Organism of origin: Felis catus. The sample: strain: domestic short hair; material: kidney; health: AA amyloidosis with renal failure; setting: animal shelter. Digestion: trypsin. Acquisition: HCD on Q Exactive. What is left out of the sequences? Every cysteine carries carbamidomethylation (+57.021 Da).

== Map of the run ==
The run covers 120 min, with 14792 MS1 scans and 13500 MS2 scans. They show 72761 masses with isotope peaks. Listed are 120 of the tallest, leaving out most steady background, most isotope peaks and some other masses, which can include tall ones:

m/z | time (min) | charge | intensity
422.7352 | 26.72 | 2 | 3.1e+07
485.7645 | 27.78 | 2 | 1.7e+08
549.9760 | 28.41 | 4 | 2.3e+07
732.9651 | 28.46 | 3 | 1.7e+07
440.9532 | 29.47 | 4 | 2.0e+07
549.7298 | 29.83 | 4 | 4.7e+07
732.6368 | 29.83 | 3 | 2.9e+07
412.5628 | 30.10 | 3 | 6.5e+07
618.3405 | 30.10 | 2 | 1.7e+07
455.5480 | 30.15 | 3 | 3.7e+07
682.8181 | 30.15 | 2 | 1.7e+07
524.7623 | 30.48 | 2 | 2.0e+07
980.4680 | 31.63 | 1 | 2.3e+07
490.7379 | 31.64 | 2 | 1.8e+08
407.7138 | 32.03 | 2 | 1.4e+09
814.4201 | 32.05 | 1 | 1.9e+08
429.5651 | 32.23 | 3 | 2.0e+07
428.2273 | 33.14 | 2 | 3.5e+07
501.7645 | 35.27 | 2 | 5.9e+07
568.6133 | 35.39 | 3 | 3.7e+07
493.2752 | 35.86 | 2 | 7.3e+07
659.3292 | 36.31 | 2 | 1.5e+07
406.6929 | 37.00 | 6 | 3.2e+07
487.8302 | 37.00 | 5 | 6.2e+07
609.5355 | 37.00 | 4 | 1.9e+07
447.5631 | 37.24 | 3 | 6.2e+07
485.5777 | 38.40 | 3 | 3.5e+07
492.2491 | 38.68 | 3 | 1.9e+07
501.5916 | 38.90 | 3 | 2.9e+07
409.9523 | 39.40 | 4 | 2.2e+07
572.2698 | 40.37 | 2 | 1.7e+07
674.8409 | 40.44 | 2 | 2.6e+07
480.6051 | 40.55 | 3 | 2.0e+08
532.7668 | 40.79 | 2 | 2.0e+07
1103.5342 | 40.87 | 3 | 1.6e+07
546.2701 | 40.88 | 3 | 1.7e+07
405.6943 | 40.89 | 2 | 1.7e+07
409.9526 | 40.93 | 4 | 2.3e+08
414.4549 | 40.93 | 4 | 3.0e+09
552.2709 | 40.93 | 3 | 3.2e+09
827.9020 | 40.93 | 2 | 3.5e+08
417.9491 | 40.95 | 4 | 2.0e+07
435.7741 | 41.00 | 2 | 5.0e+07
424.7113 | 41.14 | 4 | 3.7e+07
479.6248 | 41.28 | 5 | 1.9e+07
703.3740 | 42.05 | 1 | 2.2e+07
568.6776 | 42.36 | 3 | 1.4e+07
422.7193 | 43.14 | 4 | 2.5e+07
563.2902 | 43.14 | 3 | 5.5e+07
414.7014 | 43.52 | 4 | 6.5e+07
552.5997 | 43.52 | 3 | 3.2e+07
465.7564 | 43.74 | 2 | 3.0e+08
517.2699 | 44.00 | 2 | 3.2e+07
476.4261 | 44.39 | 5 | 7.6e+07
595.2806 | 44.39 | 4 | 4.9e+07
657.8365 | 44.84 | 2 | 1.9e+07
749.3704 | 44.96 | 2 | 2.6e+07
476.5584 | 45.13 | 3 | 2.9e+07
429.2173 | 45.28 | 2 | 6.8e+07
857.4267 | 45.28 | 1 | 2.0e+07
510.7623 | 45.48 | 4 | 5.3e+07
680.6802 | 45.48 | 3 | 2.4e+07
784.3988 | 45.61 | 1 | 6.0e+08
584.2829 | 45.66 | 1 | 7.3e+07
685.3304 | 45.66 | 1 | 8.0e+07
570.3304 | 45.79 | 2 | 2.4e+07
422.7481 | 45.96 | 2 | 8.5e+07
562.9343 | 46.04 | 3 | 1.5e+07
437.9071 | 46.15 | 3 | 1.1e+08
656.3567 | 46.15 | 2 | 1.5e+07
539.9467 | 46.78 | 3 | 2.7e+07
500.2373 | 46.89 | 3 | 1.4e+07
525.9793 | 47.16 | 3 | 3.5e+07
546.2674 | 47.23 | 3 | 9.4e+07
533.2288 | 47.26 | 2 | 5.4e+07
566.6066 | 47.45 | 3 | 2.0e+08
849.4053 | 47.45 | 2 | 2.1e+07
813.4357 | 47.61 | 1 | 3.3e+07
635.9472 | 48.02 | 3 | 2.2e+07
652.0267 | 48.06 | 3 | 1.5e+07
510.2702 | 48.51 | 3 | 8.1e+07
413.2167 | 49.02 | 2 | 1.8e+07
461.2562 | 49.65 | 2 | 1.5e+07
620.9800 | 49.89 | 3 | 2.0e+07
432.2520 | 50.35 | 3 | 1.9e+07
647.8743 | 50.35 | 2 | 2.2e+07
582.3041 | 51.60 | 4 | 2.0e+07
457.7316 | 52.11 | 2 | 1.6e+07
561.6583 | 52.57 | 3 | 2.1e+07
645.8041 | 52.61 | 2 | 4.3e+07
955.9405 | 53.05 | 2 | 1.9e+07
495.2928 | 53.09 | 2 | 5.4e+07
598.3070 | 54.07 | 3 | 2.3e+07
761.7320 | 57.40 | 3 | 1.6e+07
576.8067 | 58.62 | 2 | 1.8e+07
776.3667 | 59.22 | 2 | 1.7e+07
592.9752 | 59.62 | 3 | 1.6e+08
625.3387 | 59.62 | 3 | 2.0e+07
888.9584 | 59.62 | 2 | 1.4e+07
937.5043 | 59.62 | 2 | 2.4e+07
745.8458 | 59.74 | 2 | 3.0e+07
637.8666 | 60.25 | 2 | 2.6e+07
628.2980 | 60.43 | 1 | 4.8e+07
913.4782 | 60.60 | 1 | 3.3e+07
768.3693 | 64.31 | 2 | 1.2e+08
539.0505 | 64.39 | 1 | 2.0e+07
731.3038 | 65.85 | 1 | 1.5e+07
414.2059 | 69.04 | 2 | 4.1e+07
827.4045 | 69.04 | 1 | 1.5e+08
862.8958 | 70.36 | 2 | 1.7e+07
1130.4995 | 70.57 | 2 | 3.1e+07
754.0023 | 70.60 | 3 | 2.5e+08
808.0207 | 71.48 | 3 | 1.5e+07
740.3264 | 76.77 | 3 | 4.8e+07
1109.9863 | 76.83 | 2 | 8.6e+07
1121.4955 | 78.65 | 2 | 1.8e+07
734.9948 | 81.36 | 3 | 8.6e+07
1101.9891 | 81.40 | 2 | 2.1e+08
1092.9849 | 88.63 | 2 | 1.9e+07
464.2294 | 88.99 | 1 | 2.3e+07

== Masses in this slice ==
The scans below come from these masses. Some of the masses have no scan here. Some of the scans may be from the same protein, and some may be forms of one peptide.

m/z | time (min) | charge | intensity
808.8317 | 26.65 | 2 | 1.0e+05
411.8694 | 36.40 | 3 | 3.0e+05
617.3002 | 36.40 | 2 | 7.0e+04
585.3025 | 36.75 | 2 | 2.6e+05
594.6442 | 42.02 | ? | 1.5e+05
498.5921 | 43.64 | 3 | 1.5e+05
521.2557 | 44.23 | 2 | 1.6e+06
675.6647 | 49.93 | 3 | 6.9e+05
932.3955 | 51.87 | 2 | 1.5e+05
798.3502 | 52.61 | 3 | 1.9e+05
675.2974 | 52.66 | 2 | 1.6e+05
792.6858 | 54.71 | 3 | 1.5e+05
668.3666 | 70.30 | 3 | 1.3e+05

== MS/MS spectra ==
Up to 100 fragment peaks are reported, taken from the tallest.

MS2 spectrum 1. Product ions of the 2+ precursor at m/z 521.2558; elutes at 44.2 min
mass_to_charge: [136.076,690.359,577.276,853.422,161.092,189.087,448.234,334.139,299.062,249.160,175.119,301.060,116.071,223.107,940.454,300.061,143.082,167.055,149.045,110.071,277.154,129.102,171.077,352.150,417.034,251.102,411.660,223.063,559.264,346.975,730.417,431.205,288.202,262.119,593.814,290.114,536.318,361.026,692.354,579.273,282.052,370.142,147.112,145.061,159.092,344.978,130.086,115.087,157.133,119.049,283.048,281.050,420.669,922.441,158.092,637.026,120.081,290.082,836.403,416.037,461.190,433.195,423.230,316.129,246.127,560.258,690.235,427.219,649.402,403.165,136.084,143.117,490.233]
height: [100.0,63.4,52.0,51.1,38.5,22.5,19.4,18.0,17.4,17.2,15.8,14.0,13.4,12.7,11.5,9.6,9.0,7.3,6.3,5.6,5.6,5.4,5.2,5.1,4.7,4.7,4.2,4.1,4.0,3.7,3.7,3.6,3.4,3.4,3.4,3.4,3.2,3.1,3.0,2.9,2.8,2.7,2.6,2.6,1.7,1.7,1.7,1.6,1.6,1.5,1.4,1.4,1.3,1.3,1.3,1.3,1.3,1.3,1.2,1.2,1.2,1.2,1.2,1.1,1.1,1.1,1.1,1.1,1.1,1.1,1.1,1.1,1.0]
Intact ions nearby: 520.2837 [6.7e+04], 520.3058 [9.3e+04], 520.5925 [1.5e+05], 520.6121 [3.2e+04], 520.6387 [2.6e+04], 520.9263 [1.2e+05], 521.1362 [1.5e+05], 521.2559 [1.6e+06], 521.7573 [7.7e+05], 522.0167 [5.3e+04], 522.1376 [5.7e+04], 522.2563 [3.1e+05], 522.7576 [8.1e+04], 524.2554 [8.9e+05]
Peptide: TSYLECIR - 0.99
What each peak is:
- y1, 175.119
- y2, 288.202
- y3, 448.234
- y4, 577.276
- y5, 690.359
- y6, 853.422
- y6(2+), 427.219
- y7, 940.454
- b2, 189.087
- b3, 352.150
- y1-NH3, 158.092
- y3-NH3, 431.205
- y4-H2O, 559.264
- y6-NH3, 836.403
- y7-H2O, 922.441
- b2-H2O, 171.077
- b3-H2O, 334.139
- a2, 161.092
- internal SY-CO, 223.107
- internal YL-CO, 249.160
- internal SY, 251.102
- internal YL, 277.154
- internal EC, 290.082
- internal LEC, 403.165
- immonium Y, 136.076

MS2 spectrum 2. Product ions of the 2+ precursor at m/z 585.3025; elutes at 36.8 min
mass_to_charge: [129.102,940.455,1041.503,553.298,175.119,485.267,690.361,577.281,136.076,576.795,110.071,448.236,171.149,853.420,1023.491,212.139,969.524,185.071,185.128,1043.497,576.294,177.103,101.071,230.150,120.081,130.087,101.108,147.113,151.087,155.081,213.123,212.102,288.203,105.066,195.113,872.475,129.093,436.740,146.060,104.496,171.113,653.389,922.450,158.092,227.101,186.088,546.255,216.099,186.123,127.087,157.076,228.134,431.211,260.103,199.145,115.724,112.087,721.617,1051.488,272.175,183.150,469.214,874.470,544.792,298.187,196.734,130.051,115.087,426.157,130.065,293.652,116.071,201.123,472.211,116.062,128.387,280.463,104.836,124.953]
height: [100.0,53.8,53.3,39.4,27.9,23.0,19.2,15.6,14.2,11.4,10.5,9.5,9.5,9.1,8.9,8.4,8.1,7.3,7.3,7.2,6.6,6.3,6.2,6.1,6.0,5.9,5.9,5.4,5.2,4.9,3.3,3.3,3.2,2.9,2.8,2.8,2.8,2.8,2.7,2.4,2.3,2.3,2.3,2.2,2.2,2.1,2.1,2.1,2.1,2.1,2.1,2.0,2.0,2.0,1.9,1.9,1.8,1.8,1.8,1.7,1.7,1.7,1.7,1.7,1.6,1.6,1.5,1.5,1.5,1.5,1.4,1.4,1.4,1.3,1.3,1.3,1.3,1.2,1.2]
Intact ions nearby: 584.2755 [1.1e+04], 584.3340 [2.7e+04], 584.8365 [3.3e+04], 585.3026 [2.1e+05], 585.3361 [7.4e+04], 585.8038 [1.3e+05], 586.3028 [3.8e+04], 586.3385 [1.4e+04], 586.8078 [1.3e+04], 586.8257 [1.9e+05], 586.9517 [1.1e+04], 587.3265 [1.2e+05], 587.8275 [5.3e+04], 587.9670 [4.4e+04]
Relative to scan 1, this peptide measures about 128.09 Da heavier. Recurring here: that scan's y1, y2, y3, y4, y5, y6 and y7.
Peptide: KTSYLECIR - 0.99
What each peak is:
- y1, 175.119
- y2, 288.203
- y3, 448.236
- y4, 577.281
- y5, 690.361
- y6, 853.420
- y7, 940.455
- y8, 1041.503
- b2, 230.150
- y1-NH3, 158.092
- y3-NH3, 431.211
- y7-H2O, 922.450
- y8-H2O, 1023.491
- b2-H2O, 212.139
- b2-NH3, 213.123
- a1, 101.108
- prec-H2O(2+), 576.294
- prec-NH3(2+), 576.795
- immonium R-NH3, 112.087
- immonium Y, 136.076

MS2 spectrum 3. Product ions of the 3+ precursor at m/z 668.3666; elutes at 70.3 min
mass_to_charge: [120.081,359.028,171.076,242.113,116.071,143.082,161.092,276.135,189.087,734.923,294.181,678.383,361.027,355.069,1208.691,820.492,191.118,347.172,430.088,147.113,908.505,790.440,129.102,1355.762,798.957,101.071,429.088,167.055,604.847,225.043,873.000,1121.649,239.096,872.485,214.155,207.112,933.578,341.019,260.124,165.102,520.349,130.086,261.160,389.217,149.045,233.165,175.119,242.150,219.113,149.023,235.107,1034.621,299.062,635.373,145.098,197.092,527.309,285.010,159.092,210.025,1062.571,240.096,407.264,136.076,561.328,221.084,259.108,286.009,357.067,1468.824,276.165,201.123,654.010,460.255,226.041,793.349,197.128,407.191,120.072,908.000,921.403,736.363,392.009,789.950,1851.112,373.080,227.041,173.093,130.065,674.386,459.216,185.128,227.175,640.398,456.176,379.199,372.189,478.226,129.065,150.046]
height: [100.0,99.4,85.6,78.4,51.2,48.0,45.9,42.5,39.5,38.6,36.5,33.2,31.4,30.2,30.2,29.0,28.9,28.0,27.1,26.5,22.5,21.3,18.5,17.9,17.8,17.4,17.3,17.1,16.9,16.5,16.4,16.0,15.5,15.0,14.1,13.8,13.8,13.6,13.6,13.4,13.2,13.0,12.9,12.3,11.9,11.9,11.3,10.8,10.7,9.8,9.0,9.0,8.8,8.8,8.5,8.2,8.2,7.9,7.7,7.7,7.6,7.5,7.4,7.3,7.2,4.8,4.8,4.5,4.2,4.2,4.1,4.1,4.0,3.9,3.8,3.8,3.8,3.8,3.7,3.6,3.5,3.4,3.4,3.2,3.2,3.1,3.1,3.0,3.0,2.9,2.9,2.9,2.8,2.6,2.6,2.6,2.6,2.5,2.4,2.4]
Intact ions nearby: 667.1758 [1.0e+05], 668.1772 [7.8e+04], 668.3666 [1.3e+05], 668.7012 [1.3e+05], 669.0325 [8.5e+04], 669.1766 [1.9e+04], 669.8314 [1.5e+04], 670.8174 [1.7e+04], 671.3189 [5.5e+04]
Peptide: STAFQLFSSTLGKDLLFK - 0.99
What each peak is:
- y1, 147.113
- y2, 294.181
- y3, 407.264
- y4, 520.349
- y5, 635.373
- y7, 820.492
- y8, 933.578
- y9, 1034.621
- y10, 1121.649
- y10(2+), 561.328
- y11, 1208.691
- y11(2+), 604.847
- y12, 1355.762
- y12(2+), 678.383
- y13, 1468.824
- y13(2+), 734.923
- y14(2+), 798.957
- y15(2+), 872.485
- y16(2+), 908.000
- b2, 189.087
- b3, 260.124
- b4, 407.191
- y1-H2O, 129.102
- y1-NH3, 130.086
- y14-H2O(2+), 789.950
- y14-NH3(2+), 790.440
- b2-H2O, 171.076
- b3-H2O, 242.113
- a2, 161.092
- a4, 379.199
- internal TA-CO, 145.098
- internal TA, 173.093
- internal AF-CO, 191.118
- internal FS-CO, 207.112
- internal QL-CO, 214.155
- internal AF, 219.113
- internal LL, 227.175
- internal LF-CO, 233.165
- internal FS, 235.107
- internal QL, 242.150
- internal LF, 261.160
- internal FQ, 276.135
- internal AFQ, 347.172
- internal FQL, 389.217
- internal AFQL, 460.255
- immonium Q, 101.071
- immonium F, 120.081

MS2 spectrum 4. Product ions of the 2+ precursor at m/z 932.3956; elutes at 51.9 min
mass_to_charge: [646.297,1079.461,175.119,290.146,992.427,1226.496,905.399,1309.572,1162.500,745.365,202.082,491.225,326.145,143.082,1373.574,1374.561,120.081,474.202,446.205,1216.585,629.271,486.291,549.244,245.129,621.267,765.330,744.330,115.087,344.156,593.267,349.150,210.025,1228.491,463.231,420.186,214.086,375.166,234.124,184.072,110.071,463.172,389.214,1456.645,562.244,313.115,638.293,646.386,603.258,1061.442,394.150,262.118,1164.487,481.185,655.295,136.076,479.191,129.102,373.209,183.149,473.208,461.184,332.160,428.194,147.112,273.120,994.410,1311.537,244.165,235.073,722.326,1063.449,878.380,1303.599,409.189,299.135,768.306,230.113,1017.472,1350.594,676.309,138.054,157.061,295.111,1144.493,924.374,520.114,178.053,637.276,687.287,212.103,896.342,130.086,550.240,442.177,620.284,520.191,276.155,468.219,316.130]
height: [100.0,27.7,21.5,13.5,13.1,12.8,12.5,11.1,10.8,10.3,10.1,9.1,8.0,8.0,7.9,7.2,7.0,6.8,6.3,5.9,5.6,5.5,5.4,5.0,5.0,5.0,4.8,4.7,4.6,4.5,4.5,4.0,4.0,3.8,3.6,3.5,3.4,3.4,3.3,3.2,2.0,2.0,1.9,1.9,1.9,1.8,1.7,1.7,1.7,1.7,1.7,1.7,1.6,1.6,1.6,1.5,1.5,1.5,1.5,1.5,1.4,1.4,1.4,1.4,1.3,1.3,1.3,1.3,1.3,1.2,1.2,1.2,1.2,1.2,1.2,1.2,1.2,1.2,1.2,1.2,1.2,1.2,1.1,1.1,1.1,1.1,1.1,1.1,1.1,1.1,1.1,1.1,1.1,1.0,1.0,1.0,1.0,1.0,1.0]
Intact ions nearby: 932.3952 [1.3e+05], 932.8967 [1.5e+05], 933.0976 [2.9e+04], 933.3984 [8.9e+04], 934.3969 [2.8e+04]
Peptide: AASNFFM(ox)SSCVPCVDR - 0.99
What each peak is:
- y1, 175.119
- y2, 290.146
- y3, 389.214
- y4, 549.244
- y5, 646.297
- y6, 745.365
- y7, 905.399
- y8, 992.427
- y9, 1079.461
- y10, 1226.496
- y11, 1373.574
- y11(2+), 687.287
- b2, 143.082
- b3, 230.113
- b4, 344.156
- b5, 491.225
- b6, 638.293
- y2-NH3, 273.120
- y5-NH3, 629.271
- y9-H2O, 1061.442
- y10-CH4SO, 1162.500
- y11-CH4SO, 1309.572
- b3-H2O, 212.103
- b4-H2O, 326.145
- b5-NH3, 474.202
- b6-H2O, 620.284
- b6-NH3, 621.267
- b7-NH3, 768.306
- a2, 115.087
- a5, 463.231
- internal SN-H2O, 184.072
- internal SN, 202.082
- internal NF-CO, 234.124
- internal M(ox)S, 235.073
- internal NF, 262.118
- internal FM(ox), 295.111
- internal SNF, 349.150
- internal NFF, 409.189
- internal ASNF, 420.186
- internal FFM(ox), 442.177
- immonium F, 120.081

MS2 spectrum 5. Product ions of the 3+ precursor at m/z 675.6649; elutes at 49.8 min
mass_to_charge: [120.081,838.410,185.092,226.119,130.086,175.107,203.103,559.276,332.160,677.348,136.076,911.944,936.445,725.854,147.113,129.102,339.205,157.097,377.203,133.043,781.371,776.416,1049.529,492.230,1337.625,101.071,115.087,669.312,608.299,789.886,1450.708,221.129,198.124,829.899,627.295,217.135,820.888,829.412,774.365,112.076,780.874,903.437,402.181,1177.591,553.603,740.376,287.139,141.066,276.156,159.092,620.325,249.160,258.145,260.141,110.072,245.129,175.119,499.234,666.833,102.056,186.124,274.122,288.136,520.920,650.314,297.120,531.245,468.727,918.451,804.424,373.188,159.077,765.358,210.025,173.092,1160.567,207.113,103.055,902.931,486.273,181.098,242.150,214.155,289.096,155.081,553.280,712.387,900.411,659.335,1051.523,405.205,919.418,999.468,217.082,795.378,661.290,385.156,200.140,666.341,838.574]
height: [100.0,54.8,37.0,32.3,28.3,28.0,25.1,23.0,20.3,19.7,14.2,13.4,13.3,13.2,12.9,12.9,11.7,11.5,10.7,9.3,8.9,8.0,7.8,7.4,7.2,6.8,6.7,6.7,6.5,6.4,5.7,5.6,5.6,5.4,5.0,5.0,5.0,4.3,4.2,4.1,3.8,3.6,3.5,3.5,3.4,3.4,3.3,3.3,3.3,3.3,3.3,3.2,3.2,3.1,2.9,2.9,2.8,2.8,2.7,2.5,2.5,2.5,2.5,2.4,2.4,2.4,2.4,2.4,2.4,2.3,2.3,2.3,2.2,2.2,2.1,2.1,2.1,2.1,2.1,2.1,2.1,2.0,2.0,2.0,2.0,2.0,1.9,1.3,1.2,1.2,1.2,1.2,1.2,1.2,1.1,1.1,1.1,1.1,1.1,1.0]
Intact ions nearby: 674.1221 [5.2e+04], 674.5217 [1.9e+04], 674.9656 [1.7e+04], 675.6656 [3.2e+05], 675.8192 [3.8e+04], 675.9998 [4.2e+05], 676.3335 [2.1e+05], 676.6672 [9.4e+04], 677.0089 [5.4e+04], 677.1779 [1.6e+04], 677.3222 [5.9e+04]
Peptide: TTFPQLCQLCVGKDTEK - 0.99
What each peak is:
- y1, 147.113
- y2, 276.156
- y3, 377.203
- y4, 492.230
- y5, 620.325
- y6, 677.348
- y7, 776.416
- y8, 936.445
- y8(2+), 468.727
- y9, 1049.529
- y10, 1177.591
- y11, 1337.625
- y11(2+), 669.312
- y12, 1450.708
- y12(2+), 725.854
- y13(2+), 789.886
- y14(2+), 838.410
- y14(3+), 559.276
- y15(2+), 911.944
- y15(3+), 608.299
- b2, 203.103
- y1-H2O, 129.102
- y1-NH3, 130.086
- y2-H2O, 258.145
- y6-H2O, 659.335
- y8-NH3, 919.418
- y10-NH3, 1160.567
- y13-H2O(2+), 780.874
- y13-NH3(2+), 781.371
- y14-H2O(2+), 829.412
- y14-NH3(2+), 829.899
- y15-NH3(2+), 903.437
- b2-H2O, 185.092
- b3-H2O, 332.160
- a2, 175.107
- internal VG, 157.097
- internal GK, 186.124
- internal PQ-CO, 198.124
- internal QL-CO, 214.155
- internal DT, 217.082
- internal FP-CO, 217.135
- internal PQ, 226.119
- internal QL, 242.150
- internal FP, 245.129
- internal LC, 274.122
- internal CQ, 289.096
- internal PQL, 339.205
- internal FPQ, 373.188
- internal QLC, 402.181
- internal FPQL, 486.273
- internal PQLC, 499.234
- internal PQLCQ, 627.295
- internal PQLCQL, 740.376
- immonium Q, 101.071
- immonium E, 102.056
- immonium F, 120.081
- immonium C(cam), 133.043

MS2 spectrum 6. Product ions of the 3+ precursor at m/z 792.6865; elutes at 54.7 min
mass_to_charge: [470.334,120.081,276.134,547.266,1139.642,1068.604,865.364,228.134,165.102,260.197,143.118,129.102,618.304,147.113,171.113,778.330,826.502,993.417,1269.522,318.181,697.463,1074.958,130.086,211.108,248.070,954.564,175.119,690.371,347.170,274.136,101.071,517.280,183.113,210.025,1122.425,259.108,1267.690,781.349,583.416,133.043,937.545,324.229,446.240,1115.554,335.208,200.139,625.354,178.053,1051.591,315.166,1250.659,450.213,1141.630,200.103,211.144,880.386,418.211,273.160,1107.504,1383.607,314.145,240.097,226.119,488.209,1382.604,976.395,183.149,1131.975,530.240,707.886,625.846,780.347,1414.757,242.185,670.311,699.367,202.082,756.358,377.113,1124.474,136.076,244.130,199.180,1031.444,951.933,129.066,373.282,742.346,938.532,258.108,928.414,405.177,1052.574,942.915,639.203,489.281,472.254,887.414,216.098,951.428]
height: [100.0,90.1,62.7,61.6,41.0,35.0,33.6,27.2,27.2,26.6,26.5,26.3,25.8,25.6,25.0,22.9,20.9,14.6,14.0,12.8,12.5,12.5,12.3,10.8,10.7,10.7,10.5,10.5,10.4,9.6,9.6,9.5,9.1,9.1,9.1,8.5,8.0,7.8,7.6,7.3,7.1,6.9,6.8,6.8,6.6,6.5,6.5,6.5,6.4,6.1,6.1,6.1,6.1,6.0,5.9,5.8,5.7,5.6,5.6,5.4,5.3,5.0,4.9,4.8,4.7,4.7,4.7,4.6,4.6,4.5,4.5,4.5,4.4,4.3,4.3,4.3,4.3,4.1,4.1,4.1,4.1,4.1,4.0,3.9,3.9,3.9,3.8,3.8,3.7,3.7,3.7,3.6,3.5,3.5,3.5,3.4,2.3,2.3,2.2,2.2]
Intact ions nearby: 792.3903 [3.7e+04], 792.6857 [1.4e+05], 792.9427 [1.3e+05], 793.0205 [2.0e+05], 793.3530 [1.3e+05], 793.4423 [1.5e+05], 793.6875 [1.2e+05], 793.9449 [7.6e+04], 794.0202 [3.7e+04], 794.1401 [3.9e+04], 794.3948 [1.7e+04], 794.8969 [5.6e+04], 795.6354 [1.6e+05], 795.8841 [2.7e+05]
Peptide: INSCEFDKIFEQSCAPGSMR - 0.99
What each peak is:
- y1, 175.119
- y4, 450.213
- y5, 547.266
- y5(2+), 274.136
- y6, 618.304
- y7, 778.330
- y8, 865.364
- y9, 993.417
- y11, 1269.522
- y12, 1382.604
- y16(2+), 951.428
- y17(2+), 1031.444
- y18(2+), 1074.958
- y19(2+), 1131.975
- b2, 228.134
- b3, 315.166
- b9, 1107.504
- b11, 1383.607
- y5-NH3, 530.240
- y9-NH3, 976.395
- y9-H2O(2+), 488.209
- y16-NH3(2+), 942.915
- b2-NH3, 211.108
- a2, 200.139
- internal APG, 226.119
- internal SCE, 377.113
- internal FEQ, 405.177
- immonium Q, 101.071
- immonium F, 120.081
- immonium C(cam), 133.043
- y16(2+) 13C, 951.933

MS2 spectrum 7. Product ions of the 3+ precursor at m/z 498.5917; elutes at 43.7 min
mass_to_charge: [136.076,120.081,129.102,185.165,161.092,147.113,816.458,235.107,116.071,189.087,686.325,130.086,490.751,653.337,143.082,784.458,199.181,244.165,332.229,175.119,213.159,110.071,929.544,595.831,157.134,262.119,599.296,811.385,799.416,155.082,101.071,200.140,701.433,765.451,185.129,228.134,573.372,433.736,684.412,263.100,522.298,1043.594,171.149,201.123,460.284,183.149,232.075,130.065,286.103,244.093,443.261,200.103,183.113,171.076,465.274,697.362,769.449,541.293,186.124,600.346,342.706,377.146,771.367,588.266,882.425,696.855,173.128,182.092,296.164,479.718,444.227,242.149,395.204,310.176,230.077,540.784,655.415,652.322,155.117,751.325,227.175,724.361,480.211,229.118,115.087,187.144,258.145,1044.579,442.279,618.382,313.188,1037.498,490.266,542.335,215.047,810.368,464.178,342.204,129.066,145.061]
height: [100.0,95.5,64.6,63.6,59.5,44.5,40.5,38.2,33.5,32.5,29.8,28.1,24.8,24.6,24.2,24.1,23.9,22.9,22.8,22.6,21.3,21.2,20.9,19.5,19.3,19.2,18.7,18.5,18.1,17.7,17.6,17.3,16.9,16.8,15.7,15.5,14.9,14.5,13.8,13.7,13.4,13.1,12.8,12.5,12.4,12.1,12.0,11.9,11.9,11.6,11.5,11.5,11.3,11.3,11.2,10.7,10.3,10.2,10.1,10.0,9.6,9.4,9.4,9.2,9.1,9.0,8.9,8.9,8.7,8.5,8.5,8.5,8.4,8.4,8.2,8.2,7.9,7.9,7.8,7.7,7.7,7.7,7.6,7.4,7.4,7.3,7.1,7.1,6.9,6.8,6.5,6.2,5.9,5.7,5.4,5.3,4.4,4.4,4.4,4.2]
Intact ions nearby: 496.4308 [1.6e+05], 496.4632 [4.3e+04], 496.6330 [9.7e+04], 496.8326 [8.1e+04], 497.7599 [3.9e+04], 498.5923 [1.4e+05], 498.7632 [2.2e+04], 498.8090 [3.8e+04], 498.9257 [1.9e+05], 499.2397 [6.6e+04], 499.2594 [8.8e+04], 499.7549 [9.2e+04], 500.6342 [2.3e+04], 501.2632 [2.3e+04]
Peptide: TSDFNLDQLQGKK - 0.99
What each peak is:
- y1, 147.113
- y3, 332.229
- y4, 460.284
- y5, 573.372
- y6, 701.433
- y7, 816.458
- y8, 929.544
- y8(2+), 465.274
- y9, 1043.594
- y9(2+), 522.298
- y10(2+), 595.831
- y11(2+), 653.337
- y12(2+), 696.855
- b2, 189.087
- y1-H2O, 129.102
- y1-NH3, 130.086
- y4-H2O, 442.279
- y4-NH3, 443.261
- y6-NH3, 684.412
- y6-NH3(2+), 342.706
- b2-H2O, 171.076
- b3-H2O, 286.103
- a2, 161.092
- internal DFN, 377.146
- internal SDFN, 464.178
- immonium Q, 101.071
- immonium F, 120.081
- y12(2+) 13C, 697.362

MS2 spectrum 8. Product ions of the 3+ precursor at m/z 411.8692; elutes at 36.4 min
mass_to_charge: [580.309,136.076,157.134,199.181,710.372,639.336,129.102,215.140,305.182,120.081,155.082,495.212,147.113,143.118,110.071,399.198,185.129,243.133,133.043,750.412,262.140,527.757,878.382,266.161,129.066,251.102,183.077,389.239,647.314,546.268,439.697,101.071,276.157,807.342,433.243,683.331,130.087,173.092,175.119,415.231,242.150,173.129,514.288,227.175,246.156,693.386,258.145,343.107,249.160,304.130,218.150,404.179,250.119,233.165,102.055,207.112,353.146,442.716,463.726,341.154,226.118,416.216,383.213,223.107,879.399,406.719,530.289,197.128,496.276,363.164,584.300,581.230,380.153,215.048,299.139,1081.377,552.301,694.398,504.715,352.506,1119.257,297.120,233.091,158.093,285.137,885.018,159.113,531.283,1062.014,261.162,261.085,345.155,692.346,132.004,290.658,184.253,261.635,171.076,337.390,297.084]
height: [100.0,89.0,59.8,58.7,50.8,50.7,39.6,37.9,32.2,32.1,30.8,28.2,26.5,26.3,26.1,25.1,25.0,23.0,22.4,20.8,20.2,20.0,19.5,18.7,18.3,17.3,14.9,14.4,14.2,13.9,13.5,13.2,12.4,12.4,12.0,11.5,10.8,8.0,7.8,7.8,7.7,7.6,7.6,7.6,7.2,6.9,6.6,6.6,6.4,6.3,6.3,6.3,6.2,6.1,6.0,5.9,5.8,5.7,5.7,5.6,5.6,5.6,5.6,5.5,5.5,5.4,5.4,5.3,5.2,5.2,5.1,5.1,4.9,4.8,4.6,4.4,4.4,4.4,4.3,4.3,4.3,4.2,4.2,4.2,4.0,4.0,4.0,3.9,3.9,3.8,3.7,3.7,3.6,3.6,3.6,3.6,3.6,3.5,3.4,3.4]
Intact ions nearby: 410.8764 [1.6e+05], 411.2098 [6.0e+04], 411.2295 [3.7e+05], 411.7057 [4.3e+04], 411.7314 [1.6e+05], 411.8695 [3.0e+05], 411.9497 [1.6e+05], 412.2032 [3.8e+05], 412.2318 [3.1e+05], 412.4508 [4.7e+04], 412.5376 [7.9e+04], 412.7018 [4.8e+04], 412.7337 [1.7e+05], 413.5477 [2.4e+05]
Peptide: LLEACTFHKD - 0.99
What each peak is:
- y2, 262.140
- y3, 399.198
- y4, 546.268
- y5, 647.314
- y6, 807.342
- y6(2+), 404.179
- y7, 878.382
- y7(2+), 439.697
- b2, 227.175
- y8-H2O(2+), 495.212
- a2, 199.181
- immonium E, 102.055
- immonium H, 110.071
- immonium F, 120.081
- immonium C(cam), 133.043
Further peaks fit a co-eluting peptide: AGIFQSAK (2+, m/z 411.23): b2 129.066, y1 147.113, y2 218.150, b3 242.150, y3 305.182, y4 433.243, y5 580.309, y7 750.412

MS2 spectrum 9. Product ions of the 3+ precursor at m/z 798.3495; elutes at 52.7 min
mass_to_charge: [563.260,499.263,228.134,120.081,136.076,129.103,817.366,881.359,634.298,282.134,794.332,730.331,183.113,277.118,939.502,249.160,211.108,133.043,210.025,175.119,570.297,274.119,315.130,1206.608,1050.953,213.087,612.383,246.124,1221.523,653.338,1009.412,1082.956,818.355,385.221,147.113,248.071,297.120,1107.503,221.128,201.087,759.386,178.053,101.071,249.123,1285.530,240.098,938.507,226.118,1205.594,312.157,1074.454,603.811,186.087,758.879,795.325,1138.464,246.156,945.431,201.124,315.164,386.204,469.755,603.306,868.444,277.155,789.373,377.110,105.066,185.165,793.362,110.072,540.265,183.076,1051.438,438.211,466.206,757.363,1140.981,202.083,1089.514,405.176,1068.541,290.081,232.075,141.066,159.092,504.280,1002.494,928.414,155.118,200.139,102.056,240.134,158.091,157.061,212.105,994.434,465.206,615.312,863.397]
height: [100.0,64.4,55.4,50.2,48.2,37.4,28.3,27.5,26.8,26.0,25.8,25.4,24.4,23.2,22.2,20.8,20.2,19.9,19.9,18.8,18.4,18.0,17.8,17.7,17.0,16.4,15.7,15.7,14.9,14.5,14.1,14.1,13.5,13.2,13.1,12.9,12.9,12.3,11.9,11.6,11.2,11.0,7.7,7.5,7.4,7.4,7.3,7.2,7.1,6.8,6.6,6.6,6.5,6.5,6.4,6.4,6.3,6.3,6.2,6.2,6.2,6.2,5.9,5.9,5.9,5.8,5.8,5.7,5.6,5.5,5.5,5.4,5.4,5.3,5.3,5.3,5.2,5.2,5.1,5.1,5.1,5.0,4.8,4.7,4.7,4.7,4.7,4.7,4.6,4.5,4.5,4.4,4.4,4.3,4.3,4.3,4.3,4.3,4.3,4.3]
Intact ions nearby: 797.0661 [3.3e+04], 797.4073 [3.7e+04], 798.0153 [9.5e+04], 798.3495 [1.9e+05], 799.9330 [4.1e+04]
Peptide: INSCEFDKIFEQSCAPGSM(ox)R at M+1 - 0.65 or INSCEFDKIFEQSCAP(ox)GSMR at M+1 - 0.35
The doubt is over which residue is modified.
What each peak is, assuming the first:
- y1, 175.119
- y4, 466.206
- y5, 563.260
- y5(2+), 282.134
- y6, 634.298
- y7, 794.332
- y8, 881.359
- y9, 1009.412
- y10, 1138.464
- y11, 1285.530
- y18(2+), 1082.956
- b2, 228.134
- b3, 315.164
- b8, 994.434
- b9, 1107.503
- y1-NH3, 158.091
- y5-CH4SO, 499.263
- y6-CH4SO, 570.297
- y7-CH4SO, 730.331
- y8-CH4SO, 817.366
- y11-CH4SO, 1221.523
- y18-CH4SO(2+), 1050.953
- y18-NH3(2+), 1074.454
- b2-NH3, 211.108
- b9-H2O, 1089.514
- a2, 200.139
- internal APG, 226.118
- internal SCE, 377.110
- internal FEQ, 405.176
- internal FDKI, 504.280
- immonium Q, 101.071
- immonium E, 102.056
- immonium F, 120.081
- immonium C(cam), 133.043

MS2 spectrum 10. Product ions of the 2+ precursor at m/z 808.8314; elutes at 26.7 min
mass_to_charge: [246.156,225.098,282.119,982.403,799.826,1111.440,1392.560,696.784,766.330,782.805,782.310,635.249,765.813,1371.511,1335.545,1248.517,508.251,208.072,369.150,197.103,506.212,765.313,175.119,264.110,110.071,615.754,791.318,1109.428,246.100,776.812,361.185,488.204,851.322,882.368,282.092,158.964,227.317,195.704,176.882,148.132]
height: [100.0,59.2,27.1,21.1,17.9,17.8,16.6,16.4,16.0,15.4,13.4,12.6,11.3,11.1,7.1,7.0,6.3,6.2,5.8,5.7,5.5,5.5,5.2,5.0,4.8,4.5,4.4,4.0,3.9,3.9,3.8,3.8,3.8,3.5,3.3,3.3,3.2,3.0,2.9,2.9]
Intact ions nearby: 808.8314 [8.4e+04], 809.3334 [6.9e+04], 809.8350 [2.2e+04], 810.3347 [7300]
Peptide: unassigned

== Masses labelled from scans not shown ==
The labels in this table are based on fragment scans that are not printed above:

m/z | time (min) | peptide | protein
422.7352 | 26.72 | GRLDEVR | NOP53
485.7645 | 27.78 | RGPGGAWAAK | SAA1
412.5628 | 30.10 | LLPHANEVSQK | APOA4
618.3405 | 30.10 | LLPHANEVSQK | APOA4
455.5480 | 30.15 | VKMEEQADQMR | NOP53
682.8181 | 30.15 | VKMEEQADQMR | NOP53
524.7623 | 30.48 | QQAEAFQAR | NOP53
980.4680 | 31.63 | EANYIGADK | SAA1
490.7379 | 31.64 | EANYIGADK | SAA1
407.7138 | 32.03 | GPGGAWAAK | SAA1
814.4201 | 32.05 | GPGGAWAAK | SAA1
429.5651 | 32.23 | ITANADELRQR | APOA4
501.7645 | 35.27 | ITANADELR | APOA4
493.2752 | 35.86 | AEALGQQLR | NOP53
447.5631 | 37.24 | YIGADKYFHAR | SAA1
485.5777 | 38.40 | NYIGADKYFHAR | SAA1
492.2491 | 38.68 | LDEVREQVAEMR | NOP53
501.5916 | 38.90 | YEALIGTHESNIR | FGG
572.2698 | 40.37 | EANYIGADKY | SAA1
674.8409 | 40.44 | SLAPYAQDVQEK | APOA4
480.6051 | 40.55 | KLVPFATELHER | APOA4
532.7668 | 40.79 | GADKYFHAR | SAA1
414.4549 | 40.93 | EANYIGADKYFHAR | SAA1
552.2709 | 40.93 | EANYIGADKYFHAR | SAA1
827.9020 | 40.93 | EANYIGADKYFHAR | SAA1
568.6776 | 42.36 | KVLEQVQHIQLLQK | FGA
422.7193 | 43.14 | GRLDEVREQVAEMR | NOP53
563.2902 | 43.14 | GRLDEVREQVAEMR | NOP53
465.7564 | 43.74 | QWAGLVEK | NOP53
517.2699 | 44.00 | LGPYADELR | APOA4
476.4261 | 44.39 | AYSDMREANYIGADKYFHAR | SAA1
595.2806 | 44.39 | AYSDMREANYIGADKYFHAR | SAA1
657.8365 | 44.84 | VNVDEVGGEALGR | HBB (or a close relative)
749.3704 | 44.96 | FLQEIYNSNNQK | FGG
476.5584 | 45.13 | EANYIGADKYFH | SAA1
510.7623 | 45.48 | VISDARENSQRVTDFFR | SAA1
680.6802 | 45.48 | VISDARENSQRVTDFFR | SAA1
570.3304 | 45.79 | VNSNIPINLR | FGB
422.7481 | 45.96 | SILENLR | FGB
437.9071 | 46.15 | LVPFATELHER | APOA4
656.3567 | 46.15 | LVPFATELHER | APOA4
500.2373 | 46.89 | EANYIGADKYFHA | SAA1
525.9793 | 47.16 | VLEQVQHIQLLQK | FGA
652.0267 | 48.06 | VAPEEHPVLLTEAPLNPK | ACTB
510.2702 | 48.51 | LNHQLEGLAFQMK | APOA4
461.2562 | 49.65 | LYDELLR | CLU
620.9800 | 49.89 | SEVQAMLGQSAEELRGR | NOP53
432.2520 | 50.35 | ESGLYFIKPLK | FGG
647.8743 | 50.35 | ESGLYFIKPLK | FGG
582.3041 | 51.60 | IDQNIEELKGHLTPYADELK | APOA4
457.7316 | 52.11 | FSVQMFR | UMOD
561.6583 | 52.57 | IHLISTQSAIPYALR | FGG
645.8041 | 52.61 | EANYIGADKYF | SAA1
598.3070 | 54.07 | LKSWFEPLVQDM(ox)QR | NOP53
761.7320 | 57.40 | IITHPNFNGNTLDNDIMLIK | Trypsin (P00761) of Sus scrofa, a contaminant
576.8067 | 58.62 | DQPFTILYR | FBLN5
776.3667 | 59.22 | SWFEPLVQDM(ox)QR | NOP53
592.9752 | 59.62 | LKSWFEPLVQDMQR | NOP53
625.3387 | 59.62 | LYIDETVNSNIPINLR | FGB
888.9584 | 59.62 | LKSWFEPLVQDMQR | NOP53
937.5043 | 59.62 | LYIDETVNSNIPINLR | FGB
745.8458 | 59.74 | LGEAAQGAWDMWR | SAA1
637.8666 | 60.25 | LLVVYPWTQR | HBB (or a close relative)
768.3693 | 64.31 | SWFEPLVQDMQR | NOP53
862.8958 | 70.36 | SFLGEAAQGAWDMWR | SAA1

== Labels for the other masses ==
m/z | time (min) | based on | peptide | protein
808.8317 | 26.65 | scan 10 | unassigned | -
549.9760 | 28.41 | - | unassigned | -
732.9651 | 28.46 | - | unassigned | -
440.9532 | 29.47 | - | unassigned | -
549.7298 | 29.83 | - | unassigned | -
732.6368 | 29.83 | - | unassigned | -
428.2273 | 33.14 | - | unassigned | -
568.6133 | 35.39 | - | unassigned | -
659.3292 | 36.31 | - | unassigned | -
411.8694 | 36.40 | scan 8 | LLEACTFHKD | Serotransferrin (A0ABI7XZV6)
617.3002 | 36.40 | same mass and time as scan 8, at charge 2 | LLEACTFHKD | Serotransferrin (A0ABI7XZV6)
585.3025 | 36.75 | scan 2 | KTSYLECIR | Serotransferrin (A0ABI7XZV6)
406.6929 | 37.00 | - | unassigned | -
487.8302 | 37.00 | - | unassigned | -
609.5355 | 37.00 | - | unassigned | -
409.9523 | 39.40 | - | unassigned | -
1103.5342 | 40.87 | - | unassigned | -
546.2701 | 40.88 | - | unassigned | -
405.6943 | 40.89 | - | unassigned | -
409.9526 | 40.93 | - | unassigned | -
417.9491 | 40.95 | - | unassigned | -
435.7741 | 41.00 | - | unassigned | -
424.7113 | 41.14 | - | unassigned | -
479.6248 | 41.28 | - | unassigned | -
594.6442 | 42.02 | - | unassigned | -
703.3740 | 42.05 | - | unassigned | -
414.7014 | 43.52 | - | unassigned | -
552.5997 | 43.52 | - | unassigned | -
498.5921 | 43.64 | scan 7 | TSDFNLDQLQGKK | Serotransferrin (A0ABI7XZV6)
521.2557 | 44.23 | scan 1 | TSYLECIR | Serotransferrin (A0ABI7XZV6)
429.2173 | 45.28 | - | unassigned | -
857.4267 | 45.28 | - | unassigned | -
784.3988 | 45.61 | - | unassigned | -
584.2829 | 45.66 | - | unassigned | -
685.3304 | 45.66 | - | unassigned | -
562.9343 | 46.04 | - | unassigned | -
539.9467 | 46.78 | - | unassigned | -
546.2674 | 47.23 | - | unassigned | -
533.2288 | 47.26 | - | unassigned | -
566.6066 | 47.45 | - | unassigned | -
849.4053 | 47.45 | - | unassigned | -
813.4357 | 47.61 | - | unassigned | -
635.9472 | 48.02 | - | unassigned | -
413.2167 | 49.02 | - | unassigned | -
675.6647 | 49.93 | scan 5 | TTFPQLCQLCVGKDTEK | Serotransferrin (A0ABI7XZV6)
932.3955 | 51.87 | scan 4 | AASNFFM(ox)SSCVPCVDR | Serotransferrin (A0ABI7XZV6)
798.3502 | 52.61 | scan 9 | INSCEFDKIFEQSCAPGSM(ox)R at M+1 (site uncertain) | Serotransferrin (A0ABI7XZV6)
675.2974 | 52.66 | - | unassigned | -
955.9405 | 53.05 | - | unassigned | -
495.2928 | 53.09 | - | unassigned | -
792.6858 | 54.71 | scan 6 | INSCEFDKIFEQSCAPGSMR | Serotransferrin (A0ABI7XZV6)
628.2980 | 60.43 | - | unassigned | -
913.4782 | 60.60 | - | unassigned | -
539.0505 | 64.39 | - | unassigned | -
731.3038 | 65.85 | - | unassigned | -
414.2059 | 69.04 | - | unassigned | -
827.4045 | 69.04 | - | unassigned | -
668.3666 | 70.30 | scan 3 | STAFQLFSSTLGKDLLFK | Serotransferrin (A0ABI7XZV6)
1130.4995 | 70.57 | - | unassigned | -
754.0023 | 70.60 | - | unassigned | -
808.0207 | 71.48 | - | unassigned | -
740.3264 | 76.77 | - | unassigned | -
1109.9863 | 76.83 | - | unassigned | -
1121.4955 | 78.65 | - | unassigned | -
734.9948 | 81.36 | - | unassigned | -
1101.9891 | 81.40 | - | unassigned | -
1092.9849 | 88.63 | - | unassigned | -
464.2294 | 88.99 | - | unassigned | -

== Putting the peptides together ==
- Scans 1, 2, 3, 4, 5, 6, 7, 8 and 9: 8 peptides of Serotransferrin (TF, A0ABI7XZV6). These scans cover residues 61-69, 123-135, 168-200, 303-320, 497-516 and 699-708 of its 708 residues.